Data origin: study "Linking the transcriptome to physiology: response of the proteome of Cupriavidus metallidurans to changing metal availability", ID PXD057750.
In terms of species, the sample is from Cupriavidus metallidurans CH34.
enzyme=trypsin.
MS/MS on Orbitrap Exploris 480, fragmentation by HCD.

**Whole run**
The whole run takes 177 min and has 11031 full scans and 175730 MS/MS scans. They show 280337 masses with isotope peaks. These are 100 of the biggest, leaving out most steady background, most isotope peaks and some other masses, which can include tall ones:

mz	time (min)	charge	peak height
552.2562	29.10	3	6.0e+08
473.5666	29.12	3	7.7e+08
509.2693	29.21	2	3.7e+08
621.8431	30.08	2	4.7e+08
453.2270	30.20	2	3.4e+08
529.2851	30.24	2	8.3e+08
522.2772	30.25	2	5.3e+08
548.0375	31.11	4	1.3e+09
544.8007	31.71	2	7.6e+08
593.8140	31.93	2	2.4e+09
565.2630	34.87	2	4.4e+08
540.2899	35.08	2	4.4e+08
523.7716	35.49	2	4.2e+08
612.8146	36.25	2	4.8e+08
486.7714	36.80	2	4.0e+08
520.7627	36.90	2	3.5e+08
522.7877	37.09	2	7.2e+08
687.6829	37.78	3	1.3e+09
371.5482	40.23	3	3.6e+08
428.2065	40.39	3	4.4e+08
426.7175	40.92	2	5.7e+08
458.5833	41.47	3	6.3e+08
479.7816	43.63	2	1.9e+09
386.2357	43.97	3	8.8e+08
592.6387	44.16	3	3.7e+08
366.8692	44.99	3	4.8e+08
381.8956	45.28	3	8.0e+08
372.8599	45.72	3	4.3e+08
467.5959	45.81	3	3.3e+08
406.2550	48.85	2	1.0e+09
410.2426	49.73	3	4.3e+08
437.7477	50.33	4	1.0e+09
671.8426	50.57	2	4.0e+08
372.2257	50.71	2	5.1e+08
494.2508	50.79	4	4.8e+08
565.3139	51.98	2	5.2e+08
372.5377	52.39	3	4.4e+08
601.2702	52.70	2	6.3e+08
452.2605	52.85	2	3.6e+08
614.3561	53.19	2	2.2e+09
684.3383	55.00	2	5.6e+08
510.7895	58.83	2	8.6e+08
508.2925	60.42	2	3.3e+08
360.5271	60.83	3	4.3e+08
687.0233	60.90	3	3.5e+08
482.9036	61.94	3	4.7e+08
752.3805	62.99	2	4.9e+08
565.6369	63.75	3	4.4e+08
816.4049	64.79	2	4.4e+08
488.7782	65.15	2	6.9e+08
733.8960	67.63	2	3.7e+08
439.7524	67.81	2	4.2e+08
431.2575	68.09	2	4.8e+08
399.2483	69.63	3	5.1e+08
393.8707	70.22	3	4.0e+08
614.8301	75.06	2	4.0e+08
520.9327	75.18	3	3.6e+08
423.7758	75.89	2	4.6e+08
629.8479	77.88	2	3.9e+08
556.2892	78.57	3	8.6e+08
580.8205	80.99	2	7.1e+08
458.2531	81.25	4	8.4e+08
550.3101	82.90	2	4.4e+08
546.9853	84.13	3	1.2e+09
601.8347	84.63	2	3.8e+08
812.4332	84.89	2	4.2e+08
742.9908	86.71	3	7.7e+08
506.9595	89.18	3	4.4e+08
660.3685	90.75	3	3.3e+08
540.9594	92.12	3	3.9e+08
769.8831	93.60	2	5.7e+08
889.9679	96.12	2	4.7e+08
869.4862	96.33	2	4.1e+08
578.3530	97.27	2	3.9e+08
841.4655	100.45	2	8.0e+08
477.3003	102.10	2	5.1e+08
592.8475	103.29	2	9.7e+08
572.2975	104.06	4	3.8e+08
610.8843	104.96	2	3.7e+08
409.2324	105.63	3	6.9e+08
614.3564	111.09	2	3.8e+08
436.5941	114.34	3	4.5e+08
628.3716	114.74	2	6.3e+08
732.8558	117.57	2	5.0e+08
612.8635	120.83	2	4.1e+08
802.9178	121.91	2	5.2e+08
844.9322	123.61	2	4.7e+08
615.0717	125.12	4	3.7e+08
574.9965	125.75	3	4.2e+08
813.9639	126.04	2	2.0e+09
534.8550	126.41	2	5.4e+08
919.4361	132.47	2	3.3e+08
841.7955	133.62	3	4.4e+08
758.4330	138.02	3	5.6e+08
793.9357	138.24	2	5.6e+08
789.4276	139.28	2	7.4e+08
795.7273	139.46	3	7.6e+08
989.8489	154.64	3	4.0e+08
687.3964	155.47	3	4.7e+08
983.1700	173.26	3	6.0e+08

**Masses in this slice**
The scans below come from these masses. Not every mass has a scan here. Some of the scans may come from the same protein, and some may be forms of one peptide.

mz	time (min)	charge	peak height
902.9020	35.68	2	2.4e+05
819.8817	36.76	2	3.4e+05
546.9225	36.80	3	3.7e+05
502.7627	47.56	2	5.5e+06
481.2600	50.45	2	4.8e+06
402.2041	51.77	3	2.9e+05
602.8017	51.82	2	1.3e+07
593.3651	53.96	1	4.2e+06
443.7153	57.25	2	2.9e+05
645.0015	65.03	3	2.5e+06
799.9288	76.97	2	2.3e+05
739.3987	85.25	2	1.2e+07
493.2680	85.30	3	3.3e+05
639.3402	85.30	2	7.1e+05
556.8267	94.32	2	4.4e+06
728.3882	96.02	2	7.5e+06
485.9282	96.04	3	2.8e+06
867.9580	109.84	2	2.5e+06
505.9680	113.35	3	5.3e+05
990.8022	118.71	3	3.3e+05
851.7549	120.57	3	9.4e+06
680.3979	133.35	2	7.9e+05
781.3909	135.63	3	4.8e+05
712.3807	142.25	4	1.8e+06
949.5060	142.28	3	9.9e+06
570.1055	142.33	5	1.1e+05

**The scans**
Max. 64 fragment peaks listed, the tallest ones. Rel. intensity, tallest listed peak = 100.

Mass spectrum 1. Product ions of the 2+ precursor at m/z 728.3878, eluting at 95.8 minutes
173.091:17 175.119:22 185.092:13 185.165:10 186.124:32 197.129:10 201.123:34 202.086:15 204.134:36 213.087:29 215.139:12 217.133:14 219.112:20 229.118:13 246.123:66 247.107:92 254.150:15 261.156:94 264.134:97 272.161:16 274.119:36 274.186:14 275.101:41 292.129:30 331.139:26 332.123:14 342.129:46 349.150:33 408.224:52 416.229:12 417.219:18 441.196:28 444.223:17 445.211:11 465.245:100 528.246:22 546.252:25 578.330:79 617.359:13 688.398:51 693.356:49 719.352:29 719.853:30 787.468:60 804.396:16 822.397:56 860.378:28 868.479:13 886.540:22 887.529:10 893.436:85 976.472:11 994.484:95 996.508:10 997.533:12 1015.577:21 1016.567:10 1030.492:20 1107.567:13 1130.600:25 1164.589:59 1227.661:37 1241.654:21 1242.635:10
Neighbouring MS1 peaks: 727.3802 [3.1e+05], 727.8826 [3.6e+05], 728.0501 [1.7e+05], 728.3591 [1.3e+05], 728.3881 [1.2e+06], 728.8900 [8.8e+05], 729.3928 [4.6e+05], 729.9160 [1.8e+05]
Leading candidate: VEPDEVVATLEVR (0.99)
Ion assignments: y1 (175.12), a2 (201.12), b2 (229.12), y2 (274.19), b4 (441.20), y5 (617.36), y6 (688.40), y7 (787.47), y8 (886.54), y9 (1015.58), y10 (1130.60), b11-H2O (1164.59), y11 (1227.66)

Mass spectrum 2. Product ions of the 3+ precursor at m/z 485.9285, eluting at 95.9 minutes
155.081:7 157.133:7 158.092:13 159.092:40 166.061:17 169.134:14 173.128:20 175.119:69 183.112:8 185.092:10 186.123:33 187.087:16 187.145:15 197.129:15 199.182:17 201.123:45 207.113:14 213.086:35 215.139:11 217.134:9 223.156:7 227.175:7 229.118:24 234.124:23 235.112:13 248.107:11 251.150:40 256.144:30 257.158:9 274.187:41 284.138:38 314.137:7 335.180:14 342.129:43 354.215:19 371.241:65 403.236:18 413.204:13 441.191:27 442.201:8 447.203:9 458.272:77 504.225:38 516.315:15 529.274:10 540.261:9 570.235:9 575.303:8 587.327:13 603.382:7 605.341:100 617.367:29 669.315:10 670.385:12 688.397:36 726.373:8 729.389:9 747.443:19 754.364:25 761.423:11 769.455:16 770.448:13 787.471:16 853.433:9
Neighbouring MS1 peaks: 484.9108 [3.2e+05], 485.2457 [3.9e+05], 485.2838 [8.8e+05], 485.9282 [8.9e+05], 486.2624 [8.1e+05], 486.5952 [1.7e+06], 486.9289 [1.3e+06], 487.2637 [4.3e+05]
The same neutral mass as scan 1, at another charge and at about the same time. Shared peaks include scan 1's b2, b4, y1, y2, y5, y6 and y7.
Leading candidate: VEPDEVVATLEVR (0.99)
Ion assignments: y1-NH3 (158.09), y1 (175.12), a2 (201.12), b2 (229.12), y2-NH3 (257.16), y2 (274.19), internal-EPD (342.13), y3 (403.24), a4 (413.20), b4 (441.19), y4 (516.32), b5 (570.24), y5 (617.37), b6 (669.32), y6-H2O (670.39), y6 (688.40), y7-H2O (769.46), y7-NH3 (770.45), y7 (787.47)

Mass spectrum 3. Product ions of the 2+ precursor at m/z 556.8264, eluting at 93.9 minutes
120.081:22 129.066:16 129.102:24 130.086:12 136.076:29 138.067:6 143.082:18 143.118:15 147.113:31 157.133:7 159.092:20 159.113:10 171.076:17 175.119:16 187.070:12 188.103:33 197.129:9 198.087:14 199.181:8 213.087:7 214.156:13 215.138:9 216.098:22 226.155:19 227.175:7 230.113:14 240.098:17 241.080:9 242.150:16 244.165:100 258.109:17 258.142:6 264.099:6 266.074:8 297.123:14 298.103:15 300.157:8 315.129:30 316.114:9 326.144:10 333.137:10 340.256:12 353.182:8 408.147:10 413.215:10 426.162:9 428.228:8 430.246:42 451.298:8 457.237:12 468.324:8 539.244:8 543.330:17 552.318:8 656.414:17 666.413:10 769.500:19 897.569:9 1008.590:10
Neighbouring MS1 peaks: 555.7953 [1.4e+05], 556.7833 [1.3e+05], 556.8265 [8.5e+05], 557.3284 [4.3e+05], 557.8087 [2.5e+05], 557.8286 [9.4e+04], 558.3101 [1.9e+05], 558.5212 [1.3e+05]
Leading candidate: NTQLILWPK (0.99)
Ion assignments: y1-H2O (129.10), y1-NH3 (130.09), y1 (147.11), immonium W (159.09), a2 (188.10), b2-H2O (198.09), internal-LI-CO (199.18), internal-QL-CO (214.16), b2 (216.10), y2-H2O (226.16), internal-LI (227.18), internal-TQ (230.11), internal-QL (242.15), y2 (244.17), b3-H2O (326.14), y3-NH3 (413.22), y3 (430.25), b4 (457.24), y4 (543.33), b5-H2O (552.32), y5 (656.41), y6 (769.50)

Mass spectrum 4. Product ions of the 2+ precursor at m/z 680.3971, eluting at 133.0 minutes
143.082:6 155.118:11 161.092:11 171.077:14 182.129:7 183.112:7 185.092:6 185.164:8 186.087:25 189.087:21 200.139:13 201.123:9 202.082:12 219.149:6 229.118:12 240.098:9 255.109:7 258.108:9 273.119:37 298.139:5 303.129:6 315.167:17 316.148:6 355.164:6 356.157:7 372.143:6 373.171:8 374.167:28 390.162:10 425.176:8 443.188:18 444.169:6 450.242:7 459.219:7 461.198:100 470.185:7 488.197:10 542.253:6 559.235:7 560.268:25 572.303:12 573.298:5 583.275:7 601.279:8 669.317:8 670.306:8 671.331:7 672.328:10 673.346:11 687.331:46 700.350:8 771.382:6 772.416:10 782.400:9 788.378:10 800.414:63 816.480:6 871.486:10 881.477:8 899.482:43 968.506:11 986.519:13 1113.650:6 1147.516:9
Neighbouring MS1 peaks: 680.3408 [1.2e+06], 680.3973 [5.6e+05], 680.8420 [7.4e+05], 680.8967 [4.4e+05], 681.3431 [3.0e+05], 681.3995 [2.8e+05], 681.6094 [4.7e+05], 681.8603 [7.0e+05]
Leading candidate: VFPSLTVLENLK (0.60)
Ion assignments: a2 (219.15), y7 (816.48), y10 (1113.65)

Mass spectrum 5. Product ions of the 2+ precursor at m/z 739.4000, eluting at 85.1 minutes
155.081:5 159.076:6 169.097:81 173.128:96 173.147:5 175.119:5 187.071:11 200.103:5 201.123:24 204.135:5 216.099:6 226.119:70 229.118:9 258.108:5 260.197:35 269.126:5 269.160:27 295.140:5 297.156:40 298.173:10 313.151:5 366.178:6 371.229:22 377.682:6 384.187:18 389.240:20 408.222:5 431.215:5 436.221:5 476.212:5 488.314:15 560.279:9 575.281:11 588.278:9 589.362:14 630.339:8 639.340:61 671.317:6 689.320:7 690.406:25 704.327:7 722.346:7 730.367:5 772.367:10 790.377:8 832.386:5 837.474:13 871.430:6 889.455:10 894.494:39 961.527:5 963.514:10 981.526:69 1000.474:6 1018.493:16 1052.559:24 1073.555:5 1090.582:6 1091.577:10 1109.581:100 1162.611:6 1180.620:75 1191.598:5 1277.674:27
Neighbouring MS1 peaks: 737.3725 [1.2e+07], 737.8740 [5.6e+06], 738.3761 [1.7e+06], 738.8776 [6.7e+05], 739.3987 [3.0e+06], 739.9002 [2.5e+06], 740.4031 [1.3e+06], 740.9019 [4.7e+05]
Leading candidate: SLPAGASGFTTVELK (0.99)
Ion assignments: internal-AS (159.08), internal-PA (169.10), a2 (173.13), internal-AGA (200.10), b2 (201.12), internal-GAS (216.10), internal-PAG (226.12), internal-VE (229.12), y2 (260.20), internal-PAGA (297.16), b3 (298.17), y3-H2O (371.23), internal-PAGAS (384.19), y3 (389.24), b5-H2O (408.22), internal-TTVE (431.22), y4 (488.31), y5 (589.36), y13-H2O++ (630.34), y13++ (639.34), y6 (690.41), y7 (837.47), b10-H2O (871.43), y8 (894.49), y9-H2O (963.51), y9 (981.53), y10 (1052.56), y11-H2O (1091.58), y11 (1109.58), y12-H2O (1162.61), y12 (1180.62), y13 (1277.67)

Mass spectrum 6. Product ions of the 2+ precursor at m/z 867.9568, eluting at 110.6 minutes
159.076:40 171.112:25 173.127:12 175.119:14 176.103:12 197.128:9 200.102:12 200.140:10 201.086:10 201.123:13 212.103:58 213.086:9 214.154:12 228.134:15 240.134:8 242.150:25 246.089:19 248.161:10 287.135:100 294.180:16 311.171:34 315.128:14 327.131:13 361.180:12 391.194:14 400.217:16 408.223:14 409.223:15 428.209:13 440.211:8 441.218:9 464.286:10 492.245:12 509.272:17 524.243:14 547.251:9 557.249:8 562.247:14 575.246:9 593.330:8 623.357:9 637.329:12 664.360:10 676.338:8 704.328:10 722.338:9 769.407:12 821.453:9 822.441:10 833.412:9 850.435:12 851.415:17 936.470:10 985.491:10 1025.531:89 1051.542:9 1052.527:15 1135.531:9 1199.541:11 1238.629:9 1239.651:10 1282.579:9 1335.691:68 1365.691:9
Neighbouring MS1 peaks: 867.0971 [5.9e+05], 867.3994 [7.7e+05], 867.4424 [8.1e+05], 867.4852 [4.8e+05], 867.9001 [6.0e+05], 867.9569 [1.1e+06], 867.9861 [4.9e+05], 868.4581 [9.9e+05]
Leading candidate: SAQLPNVPTYAELGFK (0.99)
Ion assignments: b2 (159.08), b3 (287.14), y2 (294.18), internal-PNV (311.17), b4 (400.22), internal-PNVP (408.22), y4 (464.29), internal-PNVPT (509.27), internal-PTYAE (562.25), y5 (593.33), y6 (664.36), y9 (1025.53), y11 (1238.63), y12 (1335.69)

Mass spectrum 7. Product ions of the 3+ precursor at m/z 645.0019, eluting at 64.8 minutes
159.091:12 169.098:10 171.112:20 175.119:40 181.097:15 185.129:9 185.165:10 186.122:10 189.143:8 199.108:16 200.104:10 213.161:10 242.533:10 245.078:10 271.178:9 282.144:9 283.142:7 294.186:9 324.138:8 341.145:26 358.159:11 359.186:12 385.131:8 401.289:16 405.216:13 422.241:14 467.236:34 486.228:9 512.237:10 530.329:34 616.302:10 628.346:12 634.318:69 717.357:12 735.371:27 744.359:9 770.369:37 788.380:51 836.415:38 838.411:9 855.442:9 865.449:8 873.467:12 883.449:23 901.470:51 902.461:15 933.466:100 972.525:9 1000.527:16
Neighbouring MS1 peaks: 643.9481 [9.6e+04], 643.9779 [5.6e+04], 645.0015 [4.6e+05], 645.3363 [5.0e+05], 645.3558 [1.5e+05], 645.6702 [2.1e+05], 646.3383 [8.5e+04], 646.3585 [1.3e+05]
Leading candidate: KVEESGGTLVPTTPDQFK (0.90)
Ion assignments: internal-PT-CO (171.11), internal-PT-H2O (181.10), internal-LV-CO (185.17), internal-PT (199.11), internal-LV (213.16), y2 (294.19), internal-PDQ (341.15), internal-VEE (358.16), y6-H2O++ (359.19), y3-NH3 (405.22), y3 (422.24), y8++ (467.24), internal-PTTPD (512.24), y5-H2O (616.30), y5 (634.32), y6-H2O (717.36), y6 (735.37), b8-H2O (770.37), b8 (788.38), y7 (836.42), a9 (873.47), b9-H2O (883.45), b9 (901.47), y8 (933.47), b10 (1000.53)

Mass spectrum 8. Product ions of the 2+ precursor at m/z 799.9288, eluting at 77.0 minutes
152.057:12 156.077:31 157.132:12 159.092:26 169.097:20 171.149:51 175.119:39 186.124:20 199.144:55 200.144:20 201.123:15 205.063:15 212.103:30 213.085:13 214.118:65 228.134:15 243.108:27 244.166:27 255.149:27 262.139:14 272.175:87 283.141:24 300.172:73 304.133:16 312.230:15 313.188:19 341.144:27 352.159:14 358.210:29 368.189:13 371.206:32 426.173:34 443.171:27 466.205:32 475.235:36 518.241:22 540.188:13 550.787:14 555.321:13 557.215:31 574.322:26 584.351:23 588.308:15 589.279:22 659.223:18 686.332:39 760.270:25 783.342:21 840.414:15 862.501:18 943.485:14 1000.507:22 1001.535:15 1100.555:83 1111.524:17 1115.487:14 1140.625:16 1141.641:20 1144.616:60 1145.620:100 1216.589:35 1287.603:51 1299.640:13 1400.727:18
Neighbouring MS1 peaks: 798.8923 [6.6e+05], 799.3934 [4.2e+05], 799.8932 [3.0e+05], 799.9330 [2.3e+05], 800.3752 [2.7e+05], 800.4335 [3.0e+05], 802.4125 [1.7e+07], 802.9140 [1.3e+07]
Leading candidate: VVLADTGQNLLANDR (0.99)
Ion assignments: a2 (171.15), y1 (175.12), b2 (199.14), b3 (312.23), y4 (475.24), y5 (588.31), y8 (943.49), y9 (1000.51), y11 (1216.59), y12 (1287.60), y13 (1400.73)
Apparently also in the isolation window: VNVTALELTGDEDSH (2+), giving y1 (156.08), b2 (214.12), y2 (243.11), b3 (313.19), y6 (659.22), y7 (760.27), y10 (1115.49)

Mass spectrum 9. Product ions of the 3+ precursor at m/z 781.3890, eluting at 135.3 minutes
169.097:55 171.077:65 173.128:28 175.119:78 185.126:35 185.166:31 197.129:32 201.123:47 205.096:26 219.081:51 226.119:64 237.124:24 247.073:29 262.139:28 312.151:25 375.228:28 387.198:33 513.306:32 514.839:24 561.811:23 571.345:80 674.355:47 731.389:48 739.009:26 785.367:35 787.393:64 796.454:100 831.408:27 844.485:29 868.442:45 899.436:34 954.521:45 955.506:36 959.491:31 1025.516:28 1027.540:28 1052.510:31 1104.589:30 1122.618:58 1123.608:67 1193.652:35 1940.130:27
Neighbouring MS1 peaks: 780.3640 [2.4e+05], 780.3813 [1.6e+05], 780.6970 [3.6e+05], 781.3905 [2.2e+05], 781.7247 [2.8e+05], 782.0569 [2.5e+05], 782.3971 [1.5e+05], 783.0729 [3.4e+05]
Leading candidate: DMGEGGWFGIVAPAGTPQPVIDK (0.90)
Ion assignments: a2 (219.08), internal-PAG (226.12), b2 (247.07), y2 (262.14), y3 (375.23), y11++ (561.81), y5 (571.35), y7 (796.45), y9 (954.52), y19++ (955.51), y11-H2O (1104.59), y11 (1122.62), y12 (1193.65)

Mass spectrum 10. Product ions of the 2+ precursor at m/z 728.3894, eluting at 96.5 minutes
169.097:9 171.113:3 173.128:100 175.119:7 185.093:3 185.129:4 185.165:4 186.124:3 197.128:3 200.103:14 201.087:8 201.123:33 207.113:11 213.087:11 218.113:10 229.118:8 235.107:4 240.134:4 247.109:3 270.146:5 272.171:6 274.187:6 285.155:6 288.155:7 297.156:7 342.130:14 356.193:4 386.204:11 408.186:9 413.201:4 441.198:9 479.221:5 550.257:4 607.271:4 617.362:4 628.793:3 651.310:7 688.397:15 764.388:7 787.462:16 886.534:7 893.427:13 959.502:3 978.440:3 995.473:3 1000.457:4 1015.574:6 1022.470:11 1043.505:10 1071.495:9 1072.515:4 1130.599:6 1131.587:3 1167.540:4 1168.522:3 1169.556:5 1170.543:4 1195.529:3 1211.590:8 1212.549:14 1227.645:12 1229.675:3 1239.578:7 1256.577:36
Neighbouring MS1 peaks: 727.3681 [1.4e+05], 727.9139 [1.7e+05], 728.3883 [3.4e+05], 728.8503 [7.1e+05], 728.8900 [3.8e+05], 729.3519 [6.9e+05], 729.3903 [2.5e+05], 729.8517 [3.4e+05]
The same neutral mass as scan 2, in a different charge state. Shared peaks include that scan's b2, b4, y1, y2, y5, y6 and y7.
Leading candidate: VEPDEVVATLEVR (0.99)
Ion assignments: y1 (175.12), a2 (201.12), b2 (229.12), y2 (274.19), internal-EPD (342.13), y3-NH3 (386.20), a4 (413.20), b4 (441.20), y5 (617.36), y6 (688.40), y7 (787.46), y8 (886.53), y9 (1015.57), y10 (1130.60), y11 (1227.65)

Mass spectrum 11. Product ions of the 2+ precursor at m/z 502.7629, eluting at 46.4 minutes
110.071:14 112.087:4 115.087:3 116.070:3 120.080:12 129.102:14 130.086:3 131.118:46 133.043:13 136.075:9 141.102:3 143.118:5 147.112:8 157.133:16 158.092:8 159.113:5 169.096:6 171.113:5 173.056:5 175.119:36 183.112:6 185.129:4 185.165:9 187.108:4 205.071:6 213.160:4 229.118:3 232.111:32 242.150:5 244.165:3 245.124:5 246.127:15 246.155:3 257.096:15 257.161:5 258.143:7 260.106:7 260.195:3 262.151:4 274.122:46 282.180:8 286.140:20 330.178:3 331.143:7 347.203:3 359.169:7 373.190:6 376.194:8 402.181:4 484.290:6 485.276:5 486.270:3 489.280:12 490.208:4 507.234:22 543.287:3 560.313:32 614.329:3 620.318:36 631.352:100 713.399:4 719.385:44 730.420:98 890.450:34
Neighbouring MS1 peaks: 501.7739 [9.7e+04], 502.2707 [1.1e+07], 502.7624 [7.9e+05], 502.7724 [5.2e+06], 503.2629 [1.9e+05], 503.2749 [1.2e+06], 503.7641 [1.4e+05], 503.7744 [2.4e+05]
Leading candidate: DGIVIC(+57.02)TAR (0.99)
Ion assignments: immonium R-NH3 (112.09), immonium C(cam) (133.04), y1-NH3 (158.09), b2 (173.06), y1 (175.12), y2 (246.16), a3 (258.14), b3 (286.14), y3-NH3 (330.18), y3 (347.20), internal-VIC(+57.02) (373.19), y4-NH3 (490.21), y4 (507.23), y5 (620.32), y6 (719.39)

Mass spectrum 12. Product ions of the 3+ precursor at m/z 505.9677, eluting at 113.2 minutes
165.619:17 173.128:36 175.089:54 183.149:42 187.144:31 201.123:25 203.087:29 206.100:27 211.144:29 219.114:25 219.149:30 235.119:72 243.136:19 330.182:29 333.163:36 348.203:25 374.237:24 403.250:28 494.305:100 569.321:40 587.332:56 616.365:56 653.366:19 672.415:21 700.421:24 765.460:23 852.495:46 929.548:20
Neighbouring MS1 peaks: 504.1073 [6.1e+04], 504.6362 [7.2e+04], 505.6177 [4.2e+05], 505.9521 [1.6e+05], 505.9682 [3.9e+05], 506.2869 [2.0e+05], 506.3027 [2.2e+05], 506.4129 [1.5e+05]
Leading candidate: RVFPSLTVLENLK (0.90)
Ion assignments: y4-H2O++ (243.14), y3 (374.24), b3 (403.25), b5-H2O (569.32), b5 (587.33), y5 (616.37), a6 (672.42), b6 (700.42), y8 (929.55)

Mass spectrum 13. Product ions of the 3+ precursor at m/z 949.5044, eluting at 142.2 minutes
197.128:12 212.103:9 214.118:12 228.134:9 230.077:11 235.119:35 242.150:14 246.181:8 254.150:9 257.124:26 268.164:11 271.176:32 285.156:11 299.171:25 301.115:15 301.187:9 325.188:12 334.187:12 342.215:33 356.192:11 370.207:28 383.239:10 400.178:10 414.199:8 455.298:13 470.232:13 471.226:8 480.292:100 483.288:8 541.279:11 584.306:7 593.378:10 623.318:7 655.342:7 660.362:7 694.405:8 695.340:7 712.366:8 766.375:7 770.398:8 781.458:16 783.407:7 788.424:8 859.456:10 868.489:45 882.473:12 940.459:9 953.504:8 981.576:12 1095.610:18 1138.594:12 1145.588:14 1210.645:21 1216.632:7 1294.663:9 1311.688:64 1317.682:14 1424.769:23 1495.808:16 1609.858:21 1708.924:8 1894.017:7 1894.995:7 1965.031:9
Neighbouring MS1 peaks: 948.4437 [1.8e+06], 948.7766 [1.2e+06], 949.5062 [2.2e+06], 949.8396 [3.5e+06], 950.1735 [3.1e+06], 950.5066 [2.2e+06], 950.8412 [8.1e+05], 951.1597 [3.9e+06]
Leading candidate: GAGLALNDAVAGQVNAITDNLSSTLPHVK (0.99)
Ion assignments: internal-VN (214.12), internal-LN (228.13), internal-ND (230.08), internal-PH (235.12), internal-AGL (242.15), y2 (246.18), internal-AGQ (257.12), a4 (271.18), internal-GQV (285.16), b4 (299.17), internal-NDA (301.12), internal-PHV (334.19), a5 (342.22), internal-VAGQ (356.19), b5 (370.21), y3 (383.24), internal-ALND (414.20), a6 (455.30), y4 (480.29), b6 (483.29), y5 (593.38), b8-NH3 (695.34), b8 (712.37), b9-NH3 (766.38), y7 (781.46), b9 (783.41), y8 (868.49), b10 (882.47), b11 (953.50), y9 (981.58), y10 (1095.61), b13 (1138.59), y11 (1210.65), y12-NH3 (1294.66), y12 (1311.69), y13 (1424.77), y14 (1495.81), y15 (1609.86), y16 (1708.92), y18 (1894.02), y19 (1965.03)

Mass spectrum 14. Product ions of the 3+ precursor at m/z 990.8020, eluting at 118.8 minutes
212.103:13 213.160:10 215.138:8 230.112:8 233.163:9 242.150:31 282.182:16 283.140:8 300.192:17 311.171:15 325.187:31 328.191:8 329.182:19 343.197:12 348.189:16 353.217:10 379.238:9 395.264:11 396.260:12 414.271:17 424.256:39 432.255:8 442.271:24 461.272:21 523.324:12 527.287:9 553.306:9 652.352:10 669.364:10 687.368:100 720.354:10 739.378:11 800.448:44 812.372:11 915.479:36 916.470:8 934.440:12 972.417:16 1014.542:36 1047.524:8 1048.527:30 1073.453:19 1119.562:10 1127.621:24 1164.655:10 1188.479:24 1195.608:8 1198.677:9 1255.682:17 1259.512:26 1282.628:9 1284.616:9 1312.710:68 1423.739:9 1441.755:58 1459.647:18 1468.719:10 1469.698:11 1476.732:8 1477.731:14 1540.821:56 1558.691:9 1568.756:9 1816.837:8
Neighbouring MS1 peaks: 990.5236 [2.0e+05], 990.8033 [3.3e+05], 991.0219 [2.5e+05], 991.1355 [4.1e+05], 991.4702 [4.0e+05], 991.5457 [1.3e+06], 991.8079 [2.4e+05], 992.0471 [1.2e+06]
Leading candidate: ALGAWN(+0.98)GYLHAGTVVSLADTC(+57.02)C(+57.02)GYGTVR (0.90)
Ion assignments: b3 (242.15), y4 (432.26), y6 (652.35), y7 (812.37), y8 (972.42), y9 (1073.45), y10 (1188.48), y11 (1259.51), y13 (1459.65), y14 (1558.69)

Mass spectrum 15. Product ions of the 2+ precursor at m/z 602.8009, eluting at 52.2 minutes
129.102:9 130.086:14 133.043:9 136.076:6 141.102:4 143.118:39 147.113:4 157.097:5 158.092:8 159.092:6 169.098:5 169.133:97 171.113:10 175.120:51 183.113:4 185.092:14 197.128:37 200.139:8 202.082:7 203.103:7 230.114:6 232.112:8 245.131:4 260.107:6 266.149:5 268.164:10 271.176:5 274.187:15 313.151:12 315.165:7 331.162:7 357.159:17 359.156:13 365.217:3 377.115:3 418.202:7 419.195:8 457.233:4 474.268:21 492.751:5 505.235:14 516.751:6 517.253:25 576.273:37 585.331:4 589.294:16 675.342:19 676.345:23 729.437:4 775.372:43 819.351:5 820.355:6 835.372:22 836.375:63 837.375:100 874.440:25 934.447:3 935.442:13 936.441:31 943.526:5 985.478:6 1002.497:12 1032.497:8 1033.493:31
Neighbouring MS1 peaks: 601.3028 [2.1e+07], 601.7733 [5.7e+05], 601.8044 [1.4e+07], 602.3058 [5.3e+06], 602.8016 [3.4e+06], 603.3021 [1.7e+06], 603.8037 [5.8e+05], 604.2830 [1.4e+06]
Leading candidate: TTQVWDAEVR (0.99)
Ion assignments: y1-NH3 (158.09), immonium W (159.09), y1 (175.12), b2-H2O (185.09), b2 (203.10), y2 (274.19), b3-H2O (313.15), b3 (331.16), y4 (474.27), y8-H2O++ (492.75), y5 (589.29), y6 (775.37), y7 (874.44), y8-NH3 (985.48), y8 (1002.50)
Apparently also in the isolation window: GLPVC(+57.02)VASGADR (2+), giving b2 (171.11), b3 (268.16), y4 (418.20), y5 (505.24), y6 (576.27), y7 (675.34), y8 (835.37), y9 (934.45)

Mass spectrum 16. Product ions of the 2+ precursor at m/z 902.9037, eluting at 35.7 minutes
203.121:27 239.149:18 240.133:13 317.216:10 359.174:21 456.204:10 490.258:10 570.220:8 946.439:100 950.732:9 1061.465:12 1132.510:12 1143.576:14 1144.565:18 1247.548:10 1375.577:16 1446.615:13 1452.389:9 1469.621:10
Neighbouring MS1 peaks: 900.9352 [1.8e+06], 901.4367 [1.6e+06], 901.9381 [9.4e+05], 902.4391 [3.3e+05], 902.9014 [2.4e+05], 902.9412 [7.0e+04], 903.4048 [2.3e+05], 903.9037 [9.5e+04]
Leading candidate: MVQAGADADPGTQEQMR (0.90)
Ion assignments: a2 (203.12), b3 (359.17), y8 (946.44), y9 (1061.47), y10 (1132.51), y11 (1247.55), y13 (1375.58), y14 (1446.62)

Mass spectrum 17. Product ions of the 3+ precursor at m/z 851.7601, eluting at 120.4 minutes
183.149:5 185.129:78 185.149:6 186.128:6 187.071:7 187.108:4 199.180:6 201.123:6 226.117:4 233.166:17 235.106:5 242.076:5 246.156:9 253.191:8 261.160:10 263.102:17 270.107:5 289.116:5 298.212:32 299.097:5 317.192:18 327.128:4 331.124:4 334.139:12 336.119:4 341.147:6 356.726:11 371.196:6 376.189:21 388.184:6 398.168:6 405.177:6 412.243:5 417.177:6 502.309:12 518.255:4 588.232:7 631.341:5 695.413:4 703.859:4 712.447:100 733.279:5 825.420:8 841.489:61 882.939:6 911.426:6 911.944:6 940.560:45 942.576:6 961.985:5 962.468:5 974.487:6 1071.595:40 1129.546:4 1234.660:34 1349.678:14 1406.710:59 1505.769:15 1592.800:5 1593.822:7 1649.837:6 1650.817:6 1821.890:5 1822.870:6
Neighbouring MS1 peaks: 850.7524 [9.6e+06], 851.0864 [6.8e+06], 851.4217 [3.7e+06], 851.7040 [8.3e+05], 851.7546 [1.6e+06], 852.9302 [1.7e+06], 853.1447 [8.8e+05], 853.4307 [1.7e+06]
Leading candidate: not identified

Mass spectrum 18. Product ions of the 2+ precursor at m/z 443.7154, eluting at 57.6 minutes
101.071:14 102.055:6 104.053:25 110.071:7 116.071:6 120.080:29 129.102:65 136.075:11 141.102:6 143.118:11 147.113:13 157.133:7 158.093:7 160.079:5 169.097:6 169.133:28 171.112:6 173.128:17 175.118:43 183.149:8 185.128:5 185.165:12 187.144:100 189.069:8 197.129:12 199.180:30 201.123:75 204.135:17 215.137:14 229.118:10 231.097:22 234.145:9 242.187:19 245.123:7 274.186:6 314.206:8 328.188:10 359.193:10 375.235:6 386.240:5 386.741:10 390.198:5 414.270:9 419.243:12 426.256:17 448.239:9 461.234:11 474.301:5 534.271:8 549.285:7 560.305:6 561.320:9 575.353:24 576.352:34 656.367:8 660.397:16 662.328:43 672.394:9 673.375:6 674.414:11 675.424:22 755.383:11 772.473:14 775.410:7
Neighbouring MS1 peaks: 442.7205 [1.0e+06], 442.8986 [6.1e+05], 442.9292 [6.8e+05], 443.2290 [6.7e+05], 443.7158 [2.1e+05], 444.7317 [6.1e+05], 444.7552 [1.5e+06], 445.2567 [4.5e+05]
Leading candidate: MGAFFASR (0.90)
Ion assignments: immonium M (104.05), immonium F (120.08), y1-NH3 (158.09), y1 (175.12), b2 (189.07), y2-NH3 (245.12), y7 (755.38)

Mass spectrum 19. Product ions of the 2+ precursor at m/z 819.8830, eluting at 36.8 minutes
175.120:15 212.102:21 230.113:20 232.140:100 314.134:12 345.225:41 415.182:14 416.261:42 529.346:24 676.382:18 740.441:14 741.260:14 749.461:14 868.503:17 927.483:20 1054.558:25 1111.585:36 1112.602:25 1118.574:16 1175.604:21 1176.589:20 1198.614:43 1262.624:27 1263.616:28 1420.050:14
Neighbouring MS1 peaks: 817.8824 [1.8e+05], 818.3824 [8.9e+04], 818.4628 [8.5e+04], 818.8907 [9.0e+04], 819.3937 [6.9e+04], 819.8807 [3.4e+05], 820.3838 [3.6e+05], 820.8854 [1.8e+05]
Leading candidate: AGTM(+15.99)SGGEQQM(+15.99)LAIGR (0.99)
Ion assignments: y1 (175.12), b3-H2O (212.10), b3 (230.11), y2 (232.14), y3 (345.23), y4 (416.26), y5 (529.35), y6 (676.38), y7-CH4SO (740.44), y8-CH4SO (868.50), y11-CH4SO (1111.59), y10 (1118.57), y12-CH4SO (1198.61), y12 (1262.62), y12 iso1 (1263.62)

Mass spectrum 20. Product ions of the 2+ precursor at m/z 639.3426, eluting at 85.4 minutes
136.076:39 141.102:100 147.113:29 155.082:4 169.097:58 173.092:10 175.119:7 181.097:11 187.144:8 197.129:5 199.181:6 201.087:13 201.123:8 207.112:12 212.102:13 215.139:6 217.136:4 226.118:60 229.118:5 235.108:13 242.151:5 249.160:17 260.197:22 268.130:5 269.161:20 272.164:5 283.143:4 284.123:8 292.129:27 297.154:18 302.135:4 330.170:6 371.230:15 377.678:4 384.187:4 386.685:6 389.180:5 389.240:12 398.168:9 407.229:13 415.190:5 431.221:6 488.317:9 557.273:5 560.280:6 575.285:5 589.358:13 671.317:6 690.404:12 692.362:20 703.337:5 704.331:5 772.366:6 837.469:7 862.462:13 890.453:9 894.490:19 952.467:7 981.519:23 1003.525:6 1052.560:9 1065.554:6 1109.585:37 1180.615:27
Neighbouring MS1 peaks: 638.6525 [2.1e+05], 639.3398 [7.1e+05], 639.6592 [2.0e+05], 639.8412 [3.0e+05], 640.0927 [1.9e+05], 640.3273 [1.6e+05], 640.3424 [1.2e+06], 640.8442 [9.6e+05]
Compared with scan 5, this peptide measures about 200.11 Da lighter. The peaks in common include that scan's y5, y6, y7, y8, y9, y10, y11 and y12.
Leading candidate: PAGASGFTTVELK (0.99)
Ion assignments: a2 (141.10), y1 (147.11), b2 (169.10), internal-TV (201.12), b3 (226.12), internal-VE (229.12), y2 (260.20), a4 (269.16), internal-SGF (292.13), b4 (297.15), y3-H2O (371.23), b5 (384.19), y3 (389.24), y5 (589.36), b8-H2O (671.32), y6 (690.40), b9-H2O (772.37), y7 (837.47), y8 (894.49), y9 (981.52), y10 (1052.56), y11 (1109.59), y12 (1180.62)

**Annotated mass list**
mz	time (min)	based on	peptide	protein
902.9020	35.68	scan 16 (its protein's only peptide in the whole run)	MVQAGADADPGTQEQMR	bug (rests on one peptide)
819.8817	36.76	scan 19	AGTM(+15.99)SGGEQQM(+15.99)LAIGR	livF1
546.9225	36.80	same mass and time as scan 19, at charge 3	AGTM(+15.99)SGGEQQM(+15.99)LAIGR	livF1
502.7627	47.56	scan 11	DGIVIC(+57.02)TAR	Esterase putative phenylacetic acid degradation-related (Q1LCT3)
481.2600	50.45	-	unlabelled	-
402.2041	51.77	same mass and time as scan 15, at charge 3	TTQVWDAEVR	Esterase putative phenylacetic acid degradation-related (Q1LCT3)
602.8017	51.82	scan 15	TTQVWDAEVR	Esterase putative phenylacetic acid degradation-related (Q1LCT3)
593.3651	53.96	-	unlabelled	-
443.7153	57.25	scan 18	MGAFFASR	livF1
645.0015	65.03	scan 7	KVEESGGTLVPTTPDQFK	bug
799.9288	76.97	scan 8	VVLADTGQNLLANDR	livF1
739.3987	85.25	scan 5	SLPAGASGFTTVELK	Esterase putative phenylacetic acid degradation-related (Q1LCT3)
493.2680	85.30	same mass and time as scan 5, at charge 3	SLPAGASGFTTVELK	Esterase putative phenylacetic acid degradation-related (Q1LCT3)
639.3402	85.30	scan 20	PAGASGFTTVELK	Esterase putative phenylacetic acid degradation-related (Q1LCT3)
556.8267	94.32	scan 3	NTQLILWPK	Esterase putative phenylacetic acid degradation-related (Q1LCT3)
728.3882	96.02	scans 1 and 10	VEPDEVVATLEVR	Esterase putative phenylacetic acid degradation-related (Q1LCT3)
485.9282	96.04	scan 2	VEPDEVVATLEVR	Esterase putative phenylacetic acid degradation-related (Q1LCT3)
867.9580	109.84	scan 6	SAQLPNVPTYAELGFK	bug
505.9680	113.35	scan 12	RVFPSLTVLENLK	livF1
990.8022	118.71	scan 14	ALGAWN(+0.98)GYLHAGTVVSLADTC(+57.02)C(+57.02)GYGTVR	Esterase putative phenylacetic acid degradation-related (Q1LCT3)
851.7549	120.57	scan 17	unlabelled	-
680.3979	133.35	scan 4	VFPSLTVLENLK (uncertain)	livF1, if the peptide is right
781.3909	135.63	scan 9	DMGEGGWFGIVAPAGTPQPVIDK	bug
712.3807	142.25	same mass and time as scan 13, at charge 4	GAGLALNDAVAGQVNAITDNLSSTLPHVK	bug
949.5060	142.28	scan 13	GAGLALNDAVAGQVNAITDNLSSTLPHVK	bug
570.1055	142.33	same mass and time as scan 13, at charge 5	GAGLALNDAVAGQVNAITDNLSSTLPHVK	bug

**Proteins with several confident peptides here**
- Scans 1, 2, 3, 5, 10, 11, 14, 15 and 20: 7 peptides of Esterase putative phenylacetic acid degradation-related (Rmet_5184, Q1LCT3). These scans cover residues 31-43, 45-87, 96-104, 111-120 and 133-141 of its 142 residues.
- Scans 6, 7, 9 and 13: 4 peptides of Extra-cytoplasmic Solute Receptor (bug, Q1LHJ6). These scans cover residues 183-211, 226-264 and 281-298 of its 320 residues.
- Scans 8, 12, 18 and 19: 4 peptides of Leucine/isoleucine/valine transporter subunit, ATP-binding component of ABC superfamily (livF1, Q1LKH3). These scans cover residues 86-106, 131-146 and 211-225 of its 233 residues. Scan 4 may belong here too.